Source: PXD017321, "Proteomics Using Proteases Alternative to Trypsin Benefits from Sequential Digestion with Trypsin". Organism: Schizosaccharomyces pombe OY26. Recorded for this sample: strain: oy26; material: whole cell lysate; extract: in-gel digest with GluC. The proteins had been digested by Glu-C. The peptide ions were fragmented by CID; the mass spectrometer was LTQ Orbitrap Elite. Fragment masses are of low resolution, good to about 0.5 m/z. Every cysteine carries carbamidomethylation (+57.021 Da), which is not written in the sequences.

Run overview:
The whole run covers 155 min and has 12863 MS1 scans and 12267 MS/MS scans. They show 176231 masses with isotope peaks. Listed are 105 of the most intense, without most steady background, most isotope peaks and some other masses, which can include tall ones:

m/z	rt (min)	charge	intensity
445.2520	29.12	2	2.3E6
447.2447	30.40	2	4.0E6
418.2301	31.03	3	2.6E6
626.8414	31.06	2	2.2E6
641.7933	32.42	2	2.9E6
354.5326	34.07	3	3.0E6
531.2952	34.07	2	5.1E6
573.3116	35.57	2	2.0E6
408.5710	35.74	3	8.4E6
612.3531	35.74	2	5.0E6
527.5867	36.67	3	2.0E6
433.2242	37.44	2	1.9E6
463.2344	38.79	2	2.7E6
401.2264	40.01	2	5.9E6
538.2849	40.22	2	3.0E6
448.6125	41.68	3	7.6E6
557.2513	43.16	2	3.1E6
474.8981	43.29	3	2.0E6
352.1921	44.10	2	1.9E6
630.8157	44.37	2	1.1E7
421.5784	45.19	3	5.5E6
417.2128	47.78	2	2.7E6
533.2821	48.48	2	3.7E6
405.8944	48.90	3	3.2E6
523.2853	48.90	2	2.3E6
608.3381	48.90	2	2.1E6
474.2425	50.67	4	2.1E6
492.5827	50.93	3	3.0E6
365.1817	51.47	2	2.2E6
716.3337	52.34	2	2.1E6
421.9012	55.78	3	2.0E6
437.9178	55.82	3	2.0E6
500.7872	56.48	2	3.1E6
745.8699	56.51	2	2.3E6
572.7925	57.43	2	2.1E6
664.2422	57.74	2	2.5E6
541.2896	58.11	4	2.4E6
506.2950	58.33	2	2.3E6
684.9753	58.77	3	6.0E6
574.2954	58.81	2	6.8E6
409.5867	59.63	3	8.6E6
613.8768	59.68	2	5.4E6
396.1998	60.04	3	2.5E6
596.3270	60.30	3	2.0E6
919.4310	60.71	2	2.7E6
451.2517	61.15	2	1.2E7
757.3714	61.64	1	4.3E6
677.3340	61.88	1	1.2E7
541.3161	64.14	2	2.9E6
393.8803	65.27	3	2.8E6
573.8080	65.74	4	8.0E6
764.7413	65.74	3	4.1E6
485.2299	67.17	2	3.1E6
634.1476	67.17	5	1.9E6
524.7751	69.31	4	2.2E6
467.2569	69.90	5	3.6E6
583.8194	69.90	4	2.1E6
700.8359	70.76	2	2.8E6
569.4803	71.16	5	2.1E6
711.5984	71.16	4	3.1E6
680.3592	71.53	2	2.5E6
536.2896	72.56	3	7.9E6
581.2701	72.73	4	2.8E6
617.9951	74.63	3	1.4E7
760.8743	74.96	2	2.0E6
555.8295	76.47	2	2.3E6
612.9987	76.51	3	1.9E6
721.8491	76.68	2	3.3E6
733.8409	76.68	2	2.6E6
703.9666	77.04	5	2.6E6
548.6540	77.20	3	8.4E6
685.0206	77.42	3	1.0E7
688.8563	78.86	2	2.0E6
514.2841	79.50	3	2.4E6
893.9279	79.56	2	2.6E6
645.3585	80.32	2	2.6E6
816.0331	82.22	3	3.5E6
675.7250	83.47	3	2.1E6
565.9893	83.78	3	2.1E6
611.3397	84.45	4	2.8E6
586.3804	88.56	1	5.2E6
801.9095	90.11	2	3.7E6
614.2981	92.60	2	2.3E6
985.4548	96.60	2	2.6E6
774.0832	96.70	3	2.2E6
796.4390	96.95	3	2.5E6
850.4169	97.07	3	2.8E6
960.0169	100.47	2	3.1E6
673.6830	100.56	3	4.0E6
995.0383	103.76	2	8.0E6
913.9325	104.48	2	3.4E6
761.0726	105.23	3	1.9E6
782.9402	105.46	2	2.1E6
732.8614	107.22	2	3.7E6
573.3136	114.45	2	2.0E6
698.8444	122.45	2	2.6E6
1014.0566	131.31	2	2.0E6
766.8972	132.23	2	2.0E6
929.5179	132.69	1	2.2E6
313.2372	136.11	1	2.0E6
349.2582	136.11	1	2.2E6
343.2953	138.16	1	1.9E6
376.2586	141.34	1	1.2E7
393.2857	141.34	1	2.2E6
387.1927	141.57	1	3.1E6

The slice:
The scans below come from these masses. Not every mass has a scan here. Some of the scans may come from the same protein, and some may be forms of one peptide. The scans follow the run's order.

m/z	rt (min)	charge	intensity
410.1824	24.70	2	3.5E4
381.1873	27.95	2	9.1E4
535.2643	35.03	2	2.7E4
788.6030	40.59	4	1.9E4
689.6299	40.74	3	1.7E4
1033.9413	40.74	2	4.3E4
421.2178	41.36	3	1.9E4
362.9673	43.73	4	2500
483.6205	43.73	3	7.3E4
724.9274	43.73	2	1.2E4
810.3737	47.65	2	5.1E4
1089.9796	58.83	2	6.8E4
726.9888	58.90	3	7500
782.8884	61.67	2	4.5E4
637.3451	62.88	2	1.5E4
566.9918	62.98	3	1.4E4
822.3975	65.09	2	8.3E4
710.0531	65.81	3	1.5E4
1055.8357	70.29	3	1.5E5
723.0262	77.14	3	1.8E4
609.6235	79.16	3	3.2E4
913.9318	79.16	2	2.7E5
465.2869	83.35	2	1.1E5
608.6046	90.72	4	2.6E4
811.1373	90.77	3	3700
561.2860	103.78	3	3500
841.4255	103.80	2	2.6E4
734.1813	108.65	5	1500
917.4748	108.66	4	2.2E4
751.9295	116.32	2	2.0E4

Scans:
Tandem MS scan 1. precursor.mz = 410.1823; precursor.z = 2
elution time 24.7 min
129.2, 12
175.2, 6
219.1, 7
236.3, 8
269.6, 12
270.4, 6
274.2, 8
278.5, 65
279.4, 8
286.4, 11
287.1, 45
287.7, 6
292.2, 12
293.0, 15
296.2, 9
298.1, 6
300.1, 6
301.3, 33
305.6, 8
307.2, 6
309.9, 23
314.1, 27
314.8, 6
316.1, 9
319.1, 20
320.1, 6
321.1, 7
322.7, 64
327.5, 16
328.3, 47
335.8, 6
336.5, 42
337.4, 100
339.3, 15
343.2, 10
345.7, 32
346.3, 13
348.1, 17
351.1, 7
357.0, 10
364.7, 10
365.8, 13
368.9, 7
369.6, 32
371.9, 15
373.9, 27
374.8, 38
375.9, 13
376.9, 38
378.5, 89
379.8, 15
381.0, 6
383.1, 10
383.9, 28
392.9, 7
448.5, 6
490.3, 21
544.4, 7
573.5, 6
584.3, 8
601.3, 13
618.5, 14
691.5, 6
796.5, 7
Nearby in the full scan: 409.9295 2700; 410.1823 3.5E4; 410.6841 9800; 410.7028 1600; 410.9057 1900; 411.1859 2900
Annotated peaks: -
Possible identities: unidentified

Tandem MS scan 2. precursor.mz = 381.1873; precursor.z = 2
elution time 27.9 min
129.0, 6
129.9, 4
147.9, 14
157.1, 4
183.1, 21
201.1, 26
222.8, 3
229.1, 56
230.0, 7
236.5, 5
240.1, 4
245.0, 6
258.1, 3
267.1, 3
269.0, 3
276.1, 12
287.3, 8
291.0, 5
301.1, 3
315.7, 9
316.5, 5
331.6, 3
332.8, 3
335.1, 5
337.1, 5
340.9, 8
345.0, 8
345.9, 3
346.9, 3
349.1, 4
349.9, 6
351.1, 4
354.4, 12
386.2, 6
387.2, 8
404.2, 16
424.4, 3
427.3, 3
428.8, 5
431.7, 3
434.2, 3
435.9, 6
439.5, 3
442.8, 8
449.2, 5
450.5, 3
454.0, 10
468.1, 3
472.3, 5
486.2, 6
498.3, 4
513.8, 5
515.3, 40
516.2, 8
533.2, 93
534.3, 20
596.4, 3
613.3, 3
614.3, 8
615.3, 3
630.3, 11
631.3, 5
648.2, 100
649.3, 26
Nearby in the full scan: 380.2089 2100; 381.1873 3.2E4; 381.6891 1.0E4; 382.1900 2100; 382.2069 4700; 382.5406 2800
Annotated peaks: y1 = 147.9; y5 = 533.2; y6 = 648.2; b2 = 229.1; b6 = 614.3; y6-H2O = 630.3; a2 or y2-H2O = 201.1; a5 or y5-H2O = 515.3; y5 M+1 = 534.3; b6 M+1 = 615.3; y6 M+1 = 649.3
Possible identities:
1. LDTVNAE - 30%
2. LDASQVE - 25%
Different peptides fit this precursor.

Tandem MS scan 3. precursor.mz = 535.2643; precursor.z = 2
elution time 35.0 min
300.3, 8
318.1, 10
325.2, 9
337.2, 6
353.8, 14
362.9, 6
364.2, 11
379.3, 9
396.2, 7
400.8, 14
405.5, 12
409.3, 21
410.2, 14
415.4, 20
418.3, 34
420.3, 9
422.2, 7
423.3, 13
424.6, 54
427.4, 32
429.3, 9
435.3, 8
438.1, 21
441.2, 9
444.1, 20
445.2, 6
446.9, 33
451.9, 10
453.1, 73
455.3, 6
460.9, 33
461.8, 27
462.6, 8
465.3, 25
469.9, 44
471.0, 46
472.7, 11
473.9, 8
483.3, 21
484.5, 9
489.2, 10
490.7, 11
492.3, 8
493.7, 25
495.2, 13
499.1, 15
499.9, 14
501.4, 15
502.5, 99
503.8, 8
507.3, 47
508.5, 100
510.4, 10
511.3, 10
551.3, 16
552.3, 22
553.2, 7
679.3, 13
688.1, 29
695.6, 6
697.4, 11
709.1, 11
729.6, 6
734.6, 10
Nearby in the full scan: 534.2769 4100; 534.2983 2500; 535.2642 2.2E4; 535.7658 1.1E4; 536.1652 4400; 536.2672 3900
Annotated peaks: -
Possible identities: none found

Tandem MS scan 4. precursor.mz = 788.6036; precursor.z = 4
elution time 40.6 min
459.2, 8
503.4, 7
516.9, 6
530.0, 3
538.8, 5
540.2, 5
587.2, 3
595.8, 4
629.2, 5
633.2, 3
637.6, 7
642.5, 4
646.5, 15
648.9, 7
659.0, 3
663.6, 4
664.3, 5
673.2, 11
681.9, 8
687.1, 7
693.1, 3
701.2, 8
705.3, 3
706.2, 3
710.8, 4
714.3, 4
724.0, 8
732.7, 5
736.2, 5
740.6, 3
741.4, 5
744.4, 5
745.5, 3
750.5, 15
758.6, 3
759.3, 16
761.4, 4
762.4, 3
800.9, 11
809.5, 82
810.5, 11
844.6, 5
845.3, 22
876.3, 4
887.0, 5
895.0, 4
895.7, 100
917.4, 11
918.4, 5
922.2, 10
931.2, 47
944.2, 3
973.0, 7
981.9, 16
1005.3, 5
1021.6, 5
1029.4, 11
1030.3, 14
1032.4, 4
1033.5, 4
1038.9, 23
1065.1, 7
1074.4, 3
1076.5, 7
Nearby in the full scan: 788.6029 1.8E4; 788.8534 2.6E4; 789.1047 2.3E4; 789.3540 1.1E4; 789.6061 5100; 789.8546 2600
Annotated peaks: y6 = 761.4; y8 = 917.4; y8^2+ = 459.2; y9 = 1032.4; y15^2+ = 809.5; y16^2+ = 845.3; y17^2+ = 895.7; y18^2+ = 931.2; y19^2+ = 981.9; y20^2+ = 1038.9; b7 = 633.2; b9 = 876.3; b10 = 1005.3; b11 = 1076.5; b14^2+ = 681.9; y5 or b13^2+ = 646.5; y8 M+1 = 918.4
Possible identities:
1. SAKGSSDENEANTATAPSSNEAN[+0.9840]GVDKKQNE - 80%
Source protein: Single-stranded TG1-3 DNA-binding protein (tcg1, Q9HEQ9), if the peptide is right

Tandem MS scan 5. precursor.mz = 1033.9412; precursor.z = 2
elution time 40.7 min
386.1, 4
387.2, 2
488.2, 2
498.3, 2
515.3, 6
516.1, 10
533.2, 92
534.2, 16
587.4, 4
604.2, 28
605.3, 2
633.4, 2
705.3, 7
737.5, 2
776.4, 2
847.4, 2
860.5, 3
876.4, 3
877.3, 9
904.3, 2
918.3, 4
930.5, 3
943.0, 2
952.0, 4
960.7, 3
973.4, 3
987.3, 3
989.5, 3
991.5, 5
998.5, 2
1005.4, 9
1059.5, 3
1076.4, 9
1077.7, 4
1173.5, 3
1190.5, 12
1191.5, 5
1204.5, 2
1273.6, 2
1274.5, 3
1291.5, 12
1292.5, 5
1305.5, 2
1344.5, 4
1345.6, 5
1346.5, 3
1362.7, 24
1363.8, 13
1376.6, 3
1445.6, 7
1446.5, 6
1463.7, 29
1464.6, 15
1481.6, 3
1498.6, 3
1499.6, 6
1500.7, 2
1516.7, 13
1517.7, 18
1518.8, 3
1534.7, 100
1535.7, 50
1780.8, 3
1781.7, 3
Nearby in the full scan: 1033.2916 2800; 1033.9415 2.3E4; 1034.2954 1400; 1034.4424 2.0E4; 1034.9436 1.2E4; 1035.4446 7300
Annotated peaks: y5 = 533.2; y6 = 604.2; y7 = 705.3; y8 = 776.4; y9 = 877.3; y10 = 991.5; y13 = 1305.5; y18 = 1780.8; b7 = 633.4; b9 = 876.4; b10 = 1005.4; b11 = 1076.4; b12 = 1190.5; b13 = 1291.5; b14 = 1362.7; b15 = 1463.7; b16 = 1534.7; y5-H2O = 515.3; y5-NH3 = 516.1; y10-H2O = 973.4; b11-NH3 = 1059.5; b13-H2O = 1273.6; b13-NH3 = 1274.5; b14-H2O = 1344.5; b14-NH3 = 1345.6; b15-H2O = 1445.6; b16-H2O = 1516.7; b16-NH3 = 1517.7; y5 M+1 = 534.2; b13 M+1 = 1292.5; b14-NH3 M+1 = 1346.5; b14 M+1 = 1363.8; b15 M+1 = 1464.6; b16-NH3 M+1 = 1518.8; b16 M+1 = 1535.7; y18 M+1 = 1781.7
Possible identities:
1. SAKGSSDENEANTATAPSSNE - 99%
Source protein: Single-stranded TG1-3 DNA-binding protein (tcg1, Q9HEQ9)

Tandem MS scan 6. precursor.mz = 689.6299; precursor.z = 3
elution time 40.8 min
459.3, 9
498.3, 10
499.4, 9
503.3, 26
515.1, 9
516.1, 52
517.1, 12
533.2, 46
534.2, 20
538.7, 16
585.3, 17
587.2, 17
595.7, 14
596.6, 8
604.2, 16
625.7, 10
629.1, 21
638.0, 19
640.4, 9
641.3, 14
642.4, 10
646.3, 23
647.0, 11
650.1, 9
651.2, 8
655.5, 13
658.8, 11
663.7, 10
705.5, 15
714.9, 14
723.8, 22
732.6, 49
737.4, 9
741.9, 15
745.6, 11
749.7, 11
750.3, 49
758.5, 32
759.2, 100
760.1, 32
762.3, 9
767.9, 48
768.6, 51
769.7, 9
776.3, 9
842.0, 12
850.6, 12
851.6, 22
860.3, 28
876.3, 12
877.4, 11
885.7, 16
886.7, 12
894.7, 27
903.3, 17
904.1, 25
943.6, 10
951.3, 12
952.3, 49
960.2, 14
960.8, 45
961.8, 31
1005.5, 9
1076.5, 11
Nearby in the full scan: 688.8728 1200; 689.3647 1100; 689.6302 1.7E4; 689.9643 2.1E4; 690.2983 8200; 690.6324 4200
The same neutral mass as scan 5, at another charge and at about the same time. Shared peaks include scan 5's b9, b10, b11, y5, y6 and y8.
Annotated peaks: y5 = 533.2; y6 = 604.2; y8 = 776.3; b8 = 762.3; b9 = 876.3; b10 = 1005.5; b10^2+ = 503.3; b11 = 1076.5; b11^2+ = 538.7; b12^2+ = 595.7; b13^2+ = 646.3; b15^2+ = 732.6; b16^2+ = 767.9; b20^2+ = 960.8; y5 M+1 = 534.2
Possible identities:
1. SAKGSSDENEANTATAPSSNE - 99%
Source protein: Single-stranded TG1-3 DNA-binding protein (tcg1, Q9HEQ9)

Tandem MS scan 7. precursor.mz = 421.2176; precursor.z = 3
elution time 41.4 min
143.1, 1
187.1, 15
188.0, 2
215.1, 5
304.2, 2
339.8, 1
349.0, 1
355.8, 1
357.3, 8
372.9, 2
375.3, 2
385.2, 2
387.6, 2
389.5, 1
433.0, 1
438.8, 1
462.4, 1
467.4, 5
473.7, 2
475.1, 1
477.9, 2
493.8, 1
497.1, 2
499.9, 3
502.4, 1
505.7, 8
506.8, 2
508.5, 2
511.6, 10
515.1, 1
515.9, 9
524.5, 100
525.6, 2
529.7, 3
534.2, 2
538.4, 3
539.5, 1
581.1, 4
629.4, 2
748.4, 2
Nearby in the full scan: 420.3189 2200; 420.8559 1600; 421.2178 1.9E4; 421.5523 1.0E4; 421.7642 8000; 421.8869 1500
Annotated peaks: y4 = 534.2; y8^2+ = 467.4; y9^2+ = 524.5; y10^2+ = 581.1; b2 = 215.1; y5-H2O = 629.4; a2 = 187.1
Possible identities:
1. TLNGKTLDDRE - 99%
Source protein: Single-stranded TG1-3 DNA-binding protein (tcg1, Q9HEQ9)

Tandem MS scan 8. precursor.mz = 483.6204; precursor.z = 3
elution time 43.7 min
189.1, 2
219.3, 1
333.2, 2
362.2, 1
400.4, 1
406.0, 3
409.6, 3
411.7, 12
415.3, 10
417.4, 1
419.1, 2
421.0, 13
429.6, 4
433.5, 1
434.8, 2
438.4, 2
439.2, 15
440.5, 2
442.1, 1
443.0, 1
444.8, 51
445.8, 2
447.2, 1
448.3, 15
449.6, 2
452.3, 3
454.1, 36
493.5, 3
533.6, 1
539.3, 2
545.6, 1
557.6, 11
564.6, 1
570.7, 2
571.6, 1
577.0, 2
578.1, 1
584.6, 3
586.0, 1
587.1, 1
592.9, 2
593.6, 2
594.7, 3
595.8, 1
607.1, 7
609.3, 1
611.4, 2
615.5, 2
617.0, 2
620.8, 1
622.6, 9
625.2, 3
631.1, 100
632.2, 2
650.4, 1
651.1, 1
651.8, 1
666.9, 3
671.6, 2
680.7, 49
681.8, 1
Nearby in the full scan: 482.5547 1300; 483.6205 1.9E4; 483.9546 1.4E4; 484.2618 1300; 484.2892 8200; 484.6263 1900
Annotated peaks: b9^2+ = 493.5; b10^2+ = 557.6; b11^2+ = 631.1; b11^3+ = 421.0; b12^2+ = 680.7; b12^3+ = 454.1; b4-H2O = 439.2
Possible identities:
1. LKKSITKGEQFVA - 95%
Source protein: Malate dehydrogenase, mitochondrial (MDH1, Q9Y7R8)

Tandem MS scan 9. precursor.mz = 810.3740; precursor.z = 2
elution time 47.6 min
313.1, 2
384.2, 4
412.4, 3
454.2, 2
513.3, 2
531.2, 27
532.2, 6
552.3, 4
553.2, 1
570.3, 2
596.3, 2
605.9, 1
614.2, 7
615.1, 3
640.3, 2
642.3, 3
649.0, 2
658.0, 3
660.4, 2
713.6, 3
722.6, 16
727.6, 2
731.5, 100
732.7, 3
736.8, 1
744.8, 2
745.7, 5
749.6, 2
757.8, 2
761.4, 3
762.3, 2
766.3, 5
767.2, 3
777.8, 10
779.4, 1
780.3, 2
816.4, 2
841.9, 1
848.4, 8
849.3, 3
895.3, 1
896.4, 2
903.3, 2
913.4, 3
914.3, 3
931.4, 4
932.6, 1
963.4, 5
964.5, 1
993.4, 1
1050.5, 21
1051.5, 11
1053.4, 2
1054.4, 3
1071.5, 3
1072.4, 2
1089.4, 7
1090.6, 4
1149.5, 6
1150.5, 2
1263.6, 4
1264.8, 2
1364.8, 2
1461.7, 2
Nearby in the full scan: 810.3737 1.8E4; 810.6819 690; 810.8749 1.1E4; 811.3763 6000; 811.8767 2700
Annotated peaks: y5 = 531.2; y6 = 660.4; y7 = 761.4; y8 = 848.4; y9 = 963.4; y10 = 1050.5; y11 = 1149.5; y12 = 1263.6; y14^2+ = 731.5; b6 = 570.3; b11 = 1089.4; y6-H2O = 642.3; y14-H2O^2+ = 722.6; y15-H2O^2+ = 757.8; b5-NH3 = 454.2; b6-H2O = 552.3; b7-NH3 = 640.3; b11-H2O = 1071.5; y5 M+1 = 532.2; y7 M+1 = 762.3; y8 M+1 = 849.3; y9 M+1 = 964.5; y10 M+1 = 1051.5; y11 M+1 = 1150.5
Possible identities:
1. SAPTNVSDSTEPKASE - 99%
Source protein: Single-stranded TG1-3 DNA-binding protein (tcg1, Q9HEQ9)

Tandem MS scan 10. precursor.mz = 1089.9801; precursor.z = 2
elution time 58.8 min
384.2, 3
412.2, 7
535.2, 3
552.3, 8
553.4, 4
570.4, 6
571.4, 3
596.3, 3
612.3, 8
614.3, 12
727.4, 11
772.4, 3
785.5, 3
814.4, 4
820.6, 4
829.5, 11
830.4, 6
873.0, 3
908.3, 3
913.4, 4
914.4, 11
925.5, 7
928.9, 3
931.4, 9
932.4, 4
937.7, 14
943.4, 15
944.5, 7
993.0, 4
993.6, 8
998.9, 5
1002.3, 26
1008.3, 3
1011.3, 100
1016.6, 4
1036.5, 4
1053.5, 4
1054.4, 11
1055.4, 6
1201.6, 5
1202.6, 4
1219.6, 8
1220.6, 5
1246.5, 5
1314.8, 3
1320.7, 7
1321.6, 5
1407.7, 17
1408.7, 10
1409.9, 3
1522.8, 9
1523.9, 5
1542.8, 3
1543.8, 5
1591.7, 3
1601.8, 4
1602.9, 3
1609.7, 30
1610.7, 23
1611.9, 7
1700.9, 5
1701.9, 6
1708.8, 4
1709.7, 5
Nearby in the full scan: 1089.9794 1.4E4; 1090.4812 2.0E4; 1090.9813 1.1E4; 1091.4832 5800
Relative to scan 9, the neutral mass is about 559.21 Da heavier. Recurring here: scan 9's b6. Moved by the same mass: scan 9's y6 to 1219.6 (y11 here), y7 to 1320.7 (y12 here), y8 to 1407.7 (y13 here), y9 to 1522.8 (y14 here), y10 to 1609.7 (y15 here).
Annotated peaks: y9 = 993.6; y11 = 1219.6; y12 = 1320.7; y13 = 1407.7; y14 = 1522.8; y15 = 1609.7; y16 = 1708.8; y19^2+ = 1011.3; b6 = 570.4; b8 = 772.4; b13 = 1314.8; b16 = 1601.8; b17 = 1700.9; y11-H2O = 1201.6; y15-H2O = 1591.7; b6-H2O = 552.3; b10-NH3 = 943.4; b6 M+1 = 571.4; b10-NH3 M+1 = 944.5; y11 M+1 = 1220.6; y12 M+1 = 1321.6; y13 M+1 = 1408.7; y14 M+1 = 1523.9; b16 M+1 = 1602.9; y15 M+1 = 1610.7; b17 M+1 = 1701.9; y16 M+1 = 1709.7
Possible identities:
1. SAPTNVSDSTEPKASEVDSEE - 99%
Source protein: Single-stranded TG1-3 DNA-binding protein (tcg1, Q9HEQ9)

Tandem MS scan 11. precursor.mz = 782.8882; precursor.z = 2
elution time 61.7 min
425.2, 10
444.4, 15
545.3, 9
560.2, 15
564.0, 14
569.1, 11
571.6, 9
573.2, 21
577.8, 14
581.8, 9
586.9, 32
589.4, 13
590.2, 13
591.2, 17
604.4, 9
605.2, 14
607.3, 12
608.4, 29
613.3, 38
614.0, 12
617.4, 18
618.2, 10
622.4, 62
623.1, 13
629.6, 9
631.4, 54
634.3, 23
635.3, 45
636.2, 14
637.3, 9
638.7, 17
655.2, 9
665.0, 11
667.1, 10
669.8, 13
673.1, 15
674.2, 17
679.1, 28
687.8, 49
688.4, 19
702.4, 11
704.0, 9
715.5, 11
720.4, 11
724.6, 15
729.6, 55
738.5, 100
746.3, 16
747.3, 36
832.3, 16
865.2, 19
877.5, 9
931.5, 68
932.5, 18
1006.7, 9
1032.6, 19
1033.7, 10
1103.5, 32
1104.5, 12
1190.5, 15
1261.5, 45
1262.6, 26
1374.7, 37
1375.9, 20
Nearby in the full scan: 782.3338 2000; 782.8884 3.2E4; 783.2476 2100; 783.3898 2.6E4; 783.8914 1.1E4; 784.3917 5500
Annotated peaks: y7 = 634.3; y10 = 877.5; b5 = 560.2; b6 = 688.4; b8 = 832.3; b9 = 931.5; b10 = 1032.6; b11 = 1103.5; b12 = 1190.5; b13 = 1261.5; b13^2+ = 631.4; b14 = 1374.7; b14^2+ = 687.8; b15^2+ = 738.5; a7 = 747.3; b9 M+1 = 932.5; b10 M+1 = 1033.7; b11 M+1 = 1104.5; b13 M+1 = 1262.6; b14 M+1 = 1375.9
Possible identities:
1. VDSEEKSGVTASAITA - 99%
Source protein: Single-stranded TG1-3 DNA-binding protein (tcg1, Q9HEQ9)

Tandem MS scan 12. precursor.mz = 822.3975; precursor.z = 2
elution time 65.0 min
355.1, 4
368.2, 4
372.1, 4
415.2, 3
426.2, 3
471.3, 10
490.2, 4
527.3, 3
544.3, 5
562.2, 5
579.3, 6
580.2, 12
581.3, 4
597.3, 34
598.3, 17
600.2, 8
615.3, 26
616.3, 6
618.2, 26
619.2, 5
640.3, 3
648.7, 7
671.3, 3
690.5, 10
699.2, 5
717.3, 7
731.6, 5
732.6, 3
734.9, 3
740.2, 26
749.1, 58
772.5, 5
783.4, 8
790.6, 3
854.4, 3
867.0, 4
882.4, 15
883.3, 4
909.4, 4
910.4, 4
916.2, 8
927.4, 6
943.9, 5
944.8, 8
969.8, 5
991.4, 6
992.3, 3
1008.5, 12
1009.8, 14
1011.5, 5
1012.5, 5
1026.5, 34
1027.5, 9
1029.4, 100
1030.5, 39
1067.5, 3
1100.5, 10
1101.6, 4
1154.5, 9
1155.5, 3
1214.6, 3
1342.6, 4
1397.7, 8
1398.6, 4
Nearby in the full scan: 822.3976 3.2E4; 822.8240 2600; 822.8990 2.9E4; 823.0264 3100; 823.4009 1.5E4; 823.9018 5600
Annotated peaks: y4 = 490.2; y5 = 618.2; y6 = 717.3; y9 = 1029.4; y10 = 1100.5; y11 = 1214.6; y12 = 1342.6; b5 = 544.3; b6 = 615.3; b9 = 927.4; b10 = 1026.5; b11 = 1154.5; b13 = 1397.7; y5-H2O = 600.2; y6-H2O = 699.2; y9-H2O = 1011.5; y9-NH3 = 1012.5; b5-NH3 = 527.3; b6-H2O = 597.3; b9-H2O = 909.4; b10-H2O = 1008.5; b6 M+1 = 616.3; y5 M+1 = 619.2; b10 M+1 = 1027.5; y9 M+1 = 1030.5; y10 M+1 = 1101.6; b11 M+1 = 1155.5; b13 M+1 = 1398.6
Possible identities:
1. TVTQNAPNTVQDQVE - 99%
Source protein: Single-stranded TG1-3 DNA-binding protein (tcg1, Q9HEQ9)

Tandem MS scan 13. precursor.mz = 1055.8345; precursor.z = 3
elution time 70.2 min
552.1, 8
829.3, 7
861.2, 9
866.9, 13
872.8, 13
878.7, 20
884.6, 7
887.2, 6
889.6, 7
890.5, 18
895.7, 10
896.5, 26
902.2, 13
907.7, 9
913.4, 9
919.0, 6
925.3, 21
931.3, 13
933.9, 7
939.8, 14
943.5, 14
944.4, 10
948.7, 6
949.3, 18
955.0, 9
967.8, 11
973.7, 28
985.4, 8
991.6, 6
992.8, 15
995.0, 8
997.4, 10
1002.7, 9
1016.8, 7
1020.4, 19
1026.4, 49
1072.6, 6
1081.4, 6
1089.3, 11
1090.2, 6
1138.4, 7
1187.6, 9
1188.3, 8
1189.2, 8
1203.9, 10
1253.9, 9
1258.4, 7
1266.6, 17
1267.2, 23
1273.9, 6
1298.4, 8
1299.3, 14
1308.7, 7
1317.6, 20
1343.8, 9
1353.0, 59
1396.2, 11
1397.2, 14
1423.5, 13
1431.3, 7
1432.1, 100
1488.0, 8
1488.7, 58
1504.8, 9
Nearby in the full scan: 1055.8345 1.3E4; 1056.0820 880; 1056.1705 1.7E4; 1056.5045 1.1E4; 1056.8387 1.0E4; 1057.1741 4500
Annotated peaks: b11 = 1089.3; b20^2+ = 1016.8; b21^2+ = 1081.4; b25^2+ = 1266.6; b26^3+ = 878.7; b27^2+ = 1353.0; b27^3+ = 902.2; b29^2+ = 1432.1; b29^3+ = 955.0; b31^3+ = 1026.4; b27-H2O^2+ = 1343.8; b28^3+ or y28-H2O^3+ = 931.3; b28^2+ or y28-H2O^2+ = 1396.2; b11 M+1 = 1090.2
Possible identities:
1. SAPTNVSDSTEPKASEVDSEEKSGVTASAITA - 90%
Source protein: Single-stranded TG1-3 DNA-binding protein (tcg1, Q9HEQ9)

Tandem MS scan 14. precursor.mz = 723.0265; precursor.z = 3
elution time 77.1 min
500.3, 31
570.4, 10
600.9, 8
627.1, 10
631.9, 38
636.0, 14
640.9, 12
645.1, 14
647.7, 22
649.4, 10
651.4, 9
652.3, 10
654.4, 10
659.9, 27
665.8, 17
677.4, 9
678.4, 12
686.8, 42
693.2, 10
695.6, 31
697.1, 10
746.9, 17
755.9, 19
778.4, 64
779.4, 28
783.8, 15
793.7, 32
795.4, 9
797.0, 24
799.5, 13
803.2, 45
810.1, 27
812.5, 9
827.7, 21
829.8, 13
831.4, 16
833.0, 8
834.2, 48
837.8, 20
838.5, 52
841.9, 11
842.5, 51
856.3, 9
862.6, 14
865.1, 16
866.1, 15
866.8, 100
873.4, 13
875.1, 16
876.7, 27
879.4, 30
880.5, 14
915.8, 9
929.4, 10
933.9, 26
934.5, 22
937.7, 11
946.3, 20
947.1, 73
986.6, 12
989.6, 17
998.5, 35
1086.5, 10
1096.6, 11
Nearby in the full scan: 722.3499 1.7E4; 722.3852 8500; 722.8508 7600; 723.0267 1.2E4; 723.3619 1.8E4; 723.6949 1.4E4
Annotated peaks: y6 = 778.4; y7 = 879.4; y15^2+ = 803.2; y16^2+ = 876.7; y17^2+ = 933.9; b8 = 873.4; b13^2+ = 645.1; b14^2+ = 695.6; b17^2+ = 865.1; y6 M+1 = 779.4; y7 M+1 = 880.5
Possible identities:
1. ATQDFPRGGASSLTPLEYKE - 90%
Source protein: rRNA biogenesis protein rrp5 (rrp5, O74835)

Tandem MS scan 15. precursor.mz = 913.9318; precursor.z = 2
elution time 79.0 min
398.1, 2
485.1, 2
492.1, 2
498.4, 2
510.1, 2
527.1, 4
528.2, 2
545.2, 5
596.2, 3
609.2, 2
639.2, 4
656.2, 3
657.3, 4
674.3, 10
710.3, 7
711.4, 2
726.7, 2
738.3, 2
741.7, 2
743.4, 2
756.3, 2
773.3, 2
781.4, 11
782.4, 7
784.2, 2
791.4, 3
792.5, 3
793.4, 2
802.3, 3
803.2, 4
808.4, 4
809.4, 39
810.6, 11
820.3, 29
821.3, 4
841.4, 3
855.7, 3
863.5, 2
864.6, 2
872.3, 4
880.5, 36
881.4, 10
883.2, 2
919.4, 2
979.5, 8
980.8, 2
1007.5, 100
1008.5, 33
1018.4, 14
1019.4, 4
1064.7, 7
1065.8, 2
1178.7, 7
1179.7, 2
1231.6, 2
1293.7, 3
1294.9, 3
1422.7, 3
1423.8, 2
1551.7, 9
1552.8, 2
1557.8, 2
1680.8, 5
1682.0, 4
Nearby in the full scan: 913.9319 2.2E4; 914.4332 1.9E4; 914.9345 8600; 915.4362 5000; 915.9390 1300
Annotated peaks: y7 = 820.3; y9 = 1018.4; b4 = 596.2; b5 = 710.3; b6 = 809.4; b8 = 1007.5; b9 = 1064.7; b10 = 1178.7; b11 = 1293.7; b12 = 1422.7; b13 = 1551.7; b14 = 1680.8; y7-H2O = 802.3; y7-NH3 = 803.2; b6-H2O = 791.4; b6-NH3 = 792.5; a6 = 781.4; a7 = 880.5; a8 = 979.5; b5 M+1 = 711.4; b6-NH3 M+1 = 793.4; b6 M+1 = 810.6; y7 M+1 = 821.3; b8 M+1 = 1008.5; y9 M+1 = 1019.4; b9 M+1 = 1065.8; b10 M+1 = 1179.7; b12 M+1 = 1423.8; b13 M+1 = 1552.8
Possible identities:
1. LRYYNVVVGNDEEEQ - 99%
Source protein: Large ribosomal subunit protein eL22 (rpl22, Q09668)

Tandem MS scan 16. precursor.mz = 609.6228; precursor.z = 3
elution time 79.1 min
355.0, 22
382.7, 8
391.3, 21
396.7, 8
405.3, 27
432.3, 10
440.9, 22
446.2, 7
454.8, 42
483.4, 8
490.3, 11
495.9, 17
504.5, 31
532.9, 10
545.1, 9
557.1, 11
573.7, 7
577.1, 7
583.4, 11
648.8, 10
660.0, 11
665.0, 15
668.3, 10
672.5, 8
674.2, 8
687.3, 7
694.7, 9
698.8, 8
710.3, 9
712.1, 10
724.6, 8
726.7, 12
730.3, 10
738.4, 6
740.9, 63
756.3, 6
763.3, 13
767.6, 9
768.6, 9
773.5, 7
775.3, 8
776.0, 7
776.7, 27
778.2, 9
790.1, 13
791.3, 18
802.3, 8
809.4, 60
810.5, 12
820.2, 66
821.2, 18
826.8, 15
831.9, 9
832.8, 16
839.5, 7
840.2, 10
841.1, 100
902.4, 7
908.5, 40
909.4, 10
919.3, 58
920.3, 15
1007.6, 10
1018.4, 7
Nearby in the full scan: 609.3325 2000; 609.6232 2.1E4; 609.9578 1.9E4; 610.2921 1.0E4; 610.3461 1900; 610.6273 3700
The same neutral mass as scan 15, at another charge and at about the same time. Recurring here: that scan's b5, b6, b8, y7 and y9.
Annotated peaks: y6 = 763.3; y7 = 820.2; y8 = 919.3; y9 = 1018.4; b5 = 710.3; b6 = 809.4; b7 = 908.5; b7^2+ = 454.8; b8 = 1007.6; b8^2+ = 504.5; b9^2+ = 532.9; b12^2+ = 712.1; b13^2+ = 776.7; b14^2+ = 841.1; y7-H2O = 802.3; y8-NH3 = 902.4; b14-H2O^2+ = 831.9; b6 M+1 = 810.5; y7 M+1 = 821.2; b7 M+1 = 909.4; y8 M+1 = 920.3
Possible identities:
1. LRYYNVVVGNDEEEQ - 99%
Source protein: Large ribosomal subunit protein eL22 (rpl22, Q09668)

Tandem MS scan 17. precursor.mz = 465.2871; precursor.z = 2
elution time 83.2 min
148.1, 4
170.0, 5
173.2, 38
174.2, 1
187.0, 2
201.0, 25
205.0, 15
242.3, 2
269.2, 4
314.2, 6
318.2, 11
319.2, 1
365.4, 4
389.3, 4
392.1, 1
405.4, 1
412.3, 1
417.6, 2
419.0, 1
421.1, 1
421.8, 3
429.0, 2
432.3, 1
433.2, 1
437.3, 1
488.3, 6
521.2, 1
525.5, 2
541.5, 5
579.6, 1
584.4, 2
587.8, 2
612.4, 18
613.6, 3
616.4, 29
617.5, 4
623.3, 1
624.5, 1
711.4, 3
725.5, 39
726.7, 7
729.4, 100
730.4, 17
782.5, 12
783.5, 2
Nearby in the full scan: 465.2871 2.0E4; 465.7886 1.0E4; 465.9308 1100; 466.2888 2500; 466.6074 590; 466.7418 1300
Annotated peaks: y1 = 148.1; y2 = 205.0; y3 = 318.2; y4 = 389.3; y5 = 488.3; y6 = 616.4; y7 = 729.4; y7^2+ = 365.4; y8^2+ = 421.8; b2 = 201.0; b3 = 314.2; b5 = 541.5; b6 = 612.4; b7 = 725.5; b8 = 782.5; y7-H2O = 711.4; a2 = 173.2; y6 M+1 = 617.5; b7 M+1 = 726.7; y7 M+1 = 730.4; b8 M+1 = 783.5
Possible identities:
1. SLLKVALGE - 99%
Source protein: Malate dehydrogenase, mitochondrial (MDH1, Q9Y7R8)

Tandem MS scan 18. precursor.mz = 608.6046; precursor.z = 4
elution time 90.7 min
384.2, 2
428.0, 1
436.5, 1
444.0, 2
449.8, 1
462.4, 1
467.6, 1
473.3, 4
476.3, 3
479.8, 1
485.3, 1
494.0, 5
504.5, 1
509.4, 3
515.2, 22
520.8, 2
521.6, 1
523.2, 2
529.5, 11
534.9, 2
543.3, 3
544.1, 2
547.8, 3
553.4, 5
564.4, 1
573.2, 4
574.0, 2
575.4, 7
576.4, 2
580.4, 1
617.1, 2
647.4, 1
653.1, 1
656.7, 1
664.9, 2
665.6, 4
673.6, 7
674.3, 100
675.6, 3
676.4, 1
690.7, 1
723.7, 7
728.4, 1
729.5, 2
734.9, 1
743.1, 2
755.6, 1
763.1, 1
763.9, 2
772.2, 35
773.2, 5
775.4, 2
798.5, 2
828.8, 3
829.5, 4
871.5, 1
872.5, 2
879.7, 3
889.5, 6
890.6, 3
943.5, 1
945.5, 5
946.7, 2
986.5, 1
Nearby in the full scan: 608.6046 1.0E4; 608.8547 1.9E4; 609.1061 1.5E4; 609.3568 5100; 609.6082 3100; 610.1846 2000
Annotated peaks: y8 = 945.5; y8^2+ = 473.3; y11^2+ = 617.1; y14^2+ = 772.2; y14^3+ = 515.2; y15^2+ = 828.8; b4 = 476.3; b5 = 575.4; b8 = 889.5; b10^2+ = 543.3; b6 or y12^2+ = 674.3; b5 M+1 = 576.4; b8 M+1 = 890.6; y8 M+1 = 946.7
Possible identities:
1. AKYLVVTNPVNSTVPIFKKALE - 99%
Source protein: Malate dehydrogenase, mitochondrial (MDH1, Q9Y7R8)

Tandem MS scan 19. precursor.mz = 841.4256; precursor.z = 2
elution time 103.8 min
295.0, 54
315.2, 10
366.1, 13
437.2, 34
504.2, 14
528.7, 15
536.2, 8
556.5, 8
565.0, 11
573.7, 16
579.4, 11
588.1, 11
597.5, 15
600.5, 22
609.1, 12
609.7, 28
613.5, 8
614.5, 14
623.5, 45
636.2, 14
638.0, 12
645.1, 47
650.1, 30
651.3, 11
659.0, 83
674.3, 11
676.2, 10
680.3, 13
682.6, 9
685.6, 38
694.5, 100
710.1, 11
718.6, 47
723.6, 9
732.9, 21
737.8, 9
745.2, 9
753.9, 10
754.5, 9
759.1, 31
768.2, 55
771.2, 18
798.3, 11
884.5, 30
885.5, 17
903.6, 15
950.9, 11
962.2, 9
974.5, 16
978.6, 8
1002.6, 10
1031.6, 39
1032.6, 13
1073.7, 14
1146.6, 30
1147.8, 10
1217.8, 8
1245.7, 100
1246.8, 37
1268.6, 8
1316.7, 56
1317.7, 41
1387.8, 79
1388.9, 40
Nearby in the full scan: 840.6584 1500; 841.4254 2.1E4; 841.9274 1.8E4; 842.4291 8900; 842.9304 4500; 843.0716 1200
Annotated peaks: y2 = 295.0; y3 = 366.1; y4 = 437.2; y5 = 536.2; y6 = 651.3; y7 = 798.3; y11 = 1268.6; b4 = 315.2; b9 = 884.5; b10 = 1031.6; b11 = 1146.6; b12 = 1245.7; b12^2+ = 623.5; b13 = 1316.7; b13^2+ = 659.0; b14 = 1387.8; b14^2+ = 694.5; b15^2+ = 768.2; b8-NH3 = 754.5; b9 M+1 = 885.5; b10 M+1 = 1032.6; b11 M+1 = 1147.8; b12 M+1 = 1246.8; b13 M+1 = 1317.7; b14 M+1 = 1388.9
Possible identities:
1. ATAAVNDKIFDVAAFE - 99%
Source protein: Large ribosomal subunit protein eL22 (rpl22, Q09668)

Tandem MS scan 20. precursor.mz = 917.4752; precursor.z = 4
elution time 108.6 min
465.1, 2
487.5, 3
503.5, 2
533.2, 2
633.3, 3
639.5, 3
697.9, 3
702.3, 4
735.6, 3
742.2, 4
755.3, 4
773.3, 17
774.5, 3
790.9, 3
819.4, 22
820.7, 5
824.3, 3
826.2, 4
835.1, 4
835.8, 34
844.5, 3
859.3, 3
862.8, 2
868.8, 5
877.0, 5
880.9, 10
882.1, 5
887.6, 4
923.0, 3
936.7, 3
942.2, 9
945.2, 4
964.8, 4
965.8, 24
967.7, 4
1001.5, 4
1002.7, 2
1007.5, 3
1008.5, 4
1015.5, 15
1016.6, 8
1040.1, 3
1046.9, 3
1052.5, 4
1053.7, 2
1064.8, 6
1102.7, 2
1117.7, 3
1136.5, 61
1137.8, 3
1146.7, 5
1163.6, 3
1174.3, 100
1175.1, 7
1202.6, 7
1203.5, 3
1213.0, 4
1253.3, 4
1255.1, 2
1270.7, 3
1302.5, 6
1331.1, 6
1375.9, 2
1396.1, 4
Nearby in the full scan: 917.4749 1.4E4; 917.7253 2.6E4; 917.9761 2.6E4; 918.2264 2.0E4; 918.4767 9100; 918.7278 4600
Annotated peaks: y7 = 773.3; y8 = 844.5; y9 = 1007.5; y11 = 1163.6; y19^2+ = 1015.5; b17^2+ = 819.4; b22^2+ = 1102.7; b25^3+ = 835.8; b28^3+ = 942.2; b29^3+ = 965.8; b34^3+ = 1136.5; b35^3+ = 1174.3; y7-H2O = 755.3; y7 M+1 = 774.5
Possible identities:
1. LALFDIRGAPGVAADIGHINTTSNVVGYAPDDKGLE - 90%
Source protein: Malate dehydrogenase, mitochondrial (MDH1, Q9Y7R8)

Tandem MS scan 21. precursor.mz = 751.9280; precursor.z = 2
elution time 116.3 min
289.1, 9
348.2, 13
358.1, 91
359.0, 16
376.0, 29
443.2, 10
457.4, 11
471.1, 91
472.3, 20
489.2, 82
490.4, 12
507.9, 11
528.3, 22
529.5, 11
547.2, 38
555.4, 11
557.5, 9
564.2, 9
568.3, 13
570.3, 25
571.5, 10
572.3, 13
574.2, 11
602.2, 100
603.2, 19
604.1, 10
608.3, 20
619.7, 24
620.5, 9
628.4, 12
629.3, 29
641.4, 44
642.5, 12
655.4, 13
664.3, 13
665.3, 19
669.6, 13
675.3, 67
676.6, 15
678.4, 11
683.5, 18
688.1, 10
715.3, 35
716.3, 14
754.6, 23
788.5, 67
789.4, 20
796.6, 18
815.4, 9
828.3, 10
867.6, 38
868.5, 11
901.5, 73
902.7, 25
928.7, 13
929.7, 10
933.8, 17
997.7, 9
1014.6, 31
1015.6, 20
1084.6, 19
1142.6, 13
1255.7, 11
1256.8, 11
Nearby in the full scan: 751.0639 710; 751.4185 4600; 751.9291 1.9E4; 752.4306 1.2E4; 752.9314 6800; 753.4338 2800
Annotated peaks: y5 = 547.2; y6 = 675.3; y7 = 788.5; y8 = 901.5; y9 = 1014.6; y9^2+ = 507.9; y12^2+ = 665.3; b2 = 289.1; b3 = 376.0; b4 = 489.2; b5 = 602.2; b6 = 715.3; b7 = 828.3; b9 = 1084.6; b3-H2O = 358.1; b4-H2O = 471.1; a5 = 574.2; b3-H2O M+1 = 359.0; b4-H2O M+1 = 472.3; b5 M+1 = 603.2; b6 M+1 = 716.3; y7 M+1 = 789.4; y8 M+1 = 902.7; y9 M+1 = 1015.6
Possible identities:
1. [+42.0106]-MDSLLLLKKSIAE - 99%
Source protein: Cell division control protein 73 (cdc73, Q9UUE7)

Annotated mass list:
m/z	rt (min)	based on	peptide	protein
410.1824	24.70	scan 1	no label	-
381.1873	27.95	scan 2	LDTVNAE (only a guess)	-
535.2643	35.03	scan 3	no label	-
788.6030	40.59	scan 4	SAKGSSDENEANTATAPSSNEAN[+0.9840]GVDKKQNE (uncertain)	tcg1, if the peptide is right
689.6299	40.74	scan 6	SAKGSSDENEANTATAPSSNE	tcg1
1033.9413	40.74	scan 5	SAKGSSDENEANTATAPSSNE	tcg1
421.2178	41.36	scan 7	TLNGKTLDDRE	tcg1
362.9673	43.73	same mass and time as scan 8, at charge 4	LKKSITKGEQFVA	MDH1
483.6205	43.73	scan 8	LKKSITKGEQFVA	MDH1
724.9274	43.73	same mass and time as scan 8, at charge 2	LKKSITKGEQFVA	MDH1
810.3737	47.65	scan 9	SAPTNVSDSTEPKASE	tcg1
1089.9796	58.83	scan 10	SAPTNVSDSTEPKASEVDSEE	tcg1
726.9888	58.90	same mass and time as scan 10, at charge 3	SAPTNVSDSTEPKASEVDSEE	tcg1
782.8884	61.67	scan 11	VDSEEKSGVTASAITA	tcg1
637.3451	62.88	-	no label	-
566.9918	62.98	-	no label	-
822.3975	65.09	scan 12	TVTQNAPNTVQDQVE	tcg1
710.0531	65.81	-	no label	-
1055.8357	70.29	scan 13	SAPTNVSDSTEPKASEVDSEEKSGVTASAITA	tcg1
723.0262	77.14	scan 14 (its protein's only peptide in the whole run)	ATQDFPRGGASSLTPLEYKE	rrp5 (rests on one peptide)
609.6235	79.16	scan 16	LRYYNVVVGNDEEEQ	rpl22
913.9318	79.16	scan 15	LRYYNVVVGNDEEEQ	rpl22
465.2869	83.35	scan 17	SLLKVALGE	MDH1
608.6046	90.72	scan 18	AKYLVVTNPVNSTVPIFKKALE	MDH1
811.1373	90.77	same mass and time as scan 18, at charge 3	AKYLVVTNPVNSTVPIFKKALE	MDH1
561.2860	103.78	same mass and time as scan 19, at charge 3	ATAAVNDKIFDVAAFE	rpl22
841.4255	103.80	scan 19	ATAAVNDKIFDVAAFE	rpl22
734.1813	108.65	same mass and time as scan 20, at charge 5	LALFDIRGAPGVAADIGHINTTSNVVGYAPDDKGLE	MDH1
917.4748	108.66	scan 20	LALFDIRGAPGVAADIGHINTTSNVVGYAPDDKGLE	MDH1
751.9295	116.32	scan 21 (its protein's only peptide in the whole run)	[+42.0106]-MDSLLLLKKSIAE	cdc73 (rests on one peptide)

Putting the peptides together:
- Scans 5, 6, 7, 9, 10, 11, 12 and 13: 7 peptides of Single-stranded TG1-3 DNA-binding protein (tcg1, Q9HEQ9). These scans cover residues 7-21, 109-119, 158-178 and 318-349 of its 349 residues. Scan 4 may belong here too.
- Scans 8, 17, 18 and 20: 4 peptides of Malate dehydrogenase, mitochondrial (MDH1, Q9Y7R8). These scans cover residues 57-92, 140-161 and 320-341 of its 341 residues.
- Scans 15, 16 and 19: 2 peptides of Large ribosomal subunit protein eL22 (rpl22, Q09668). These scans cover residues 16-31 and 103-117 of its 117 residues.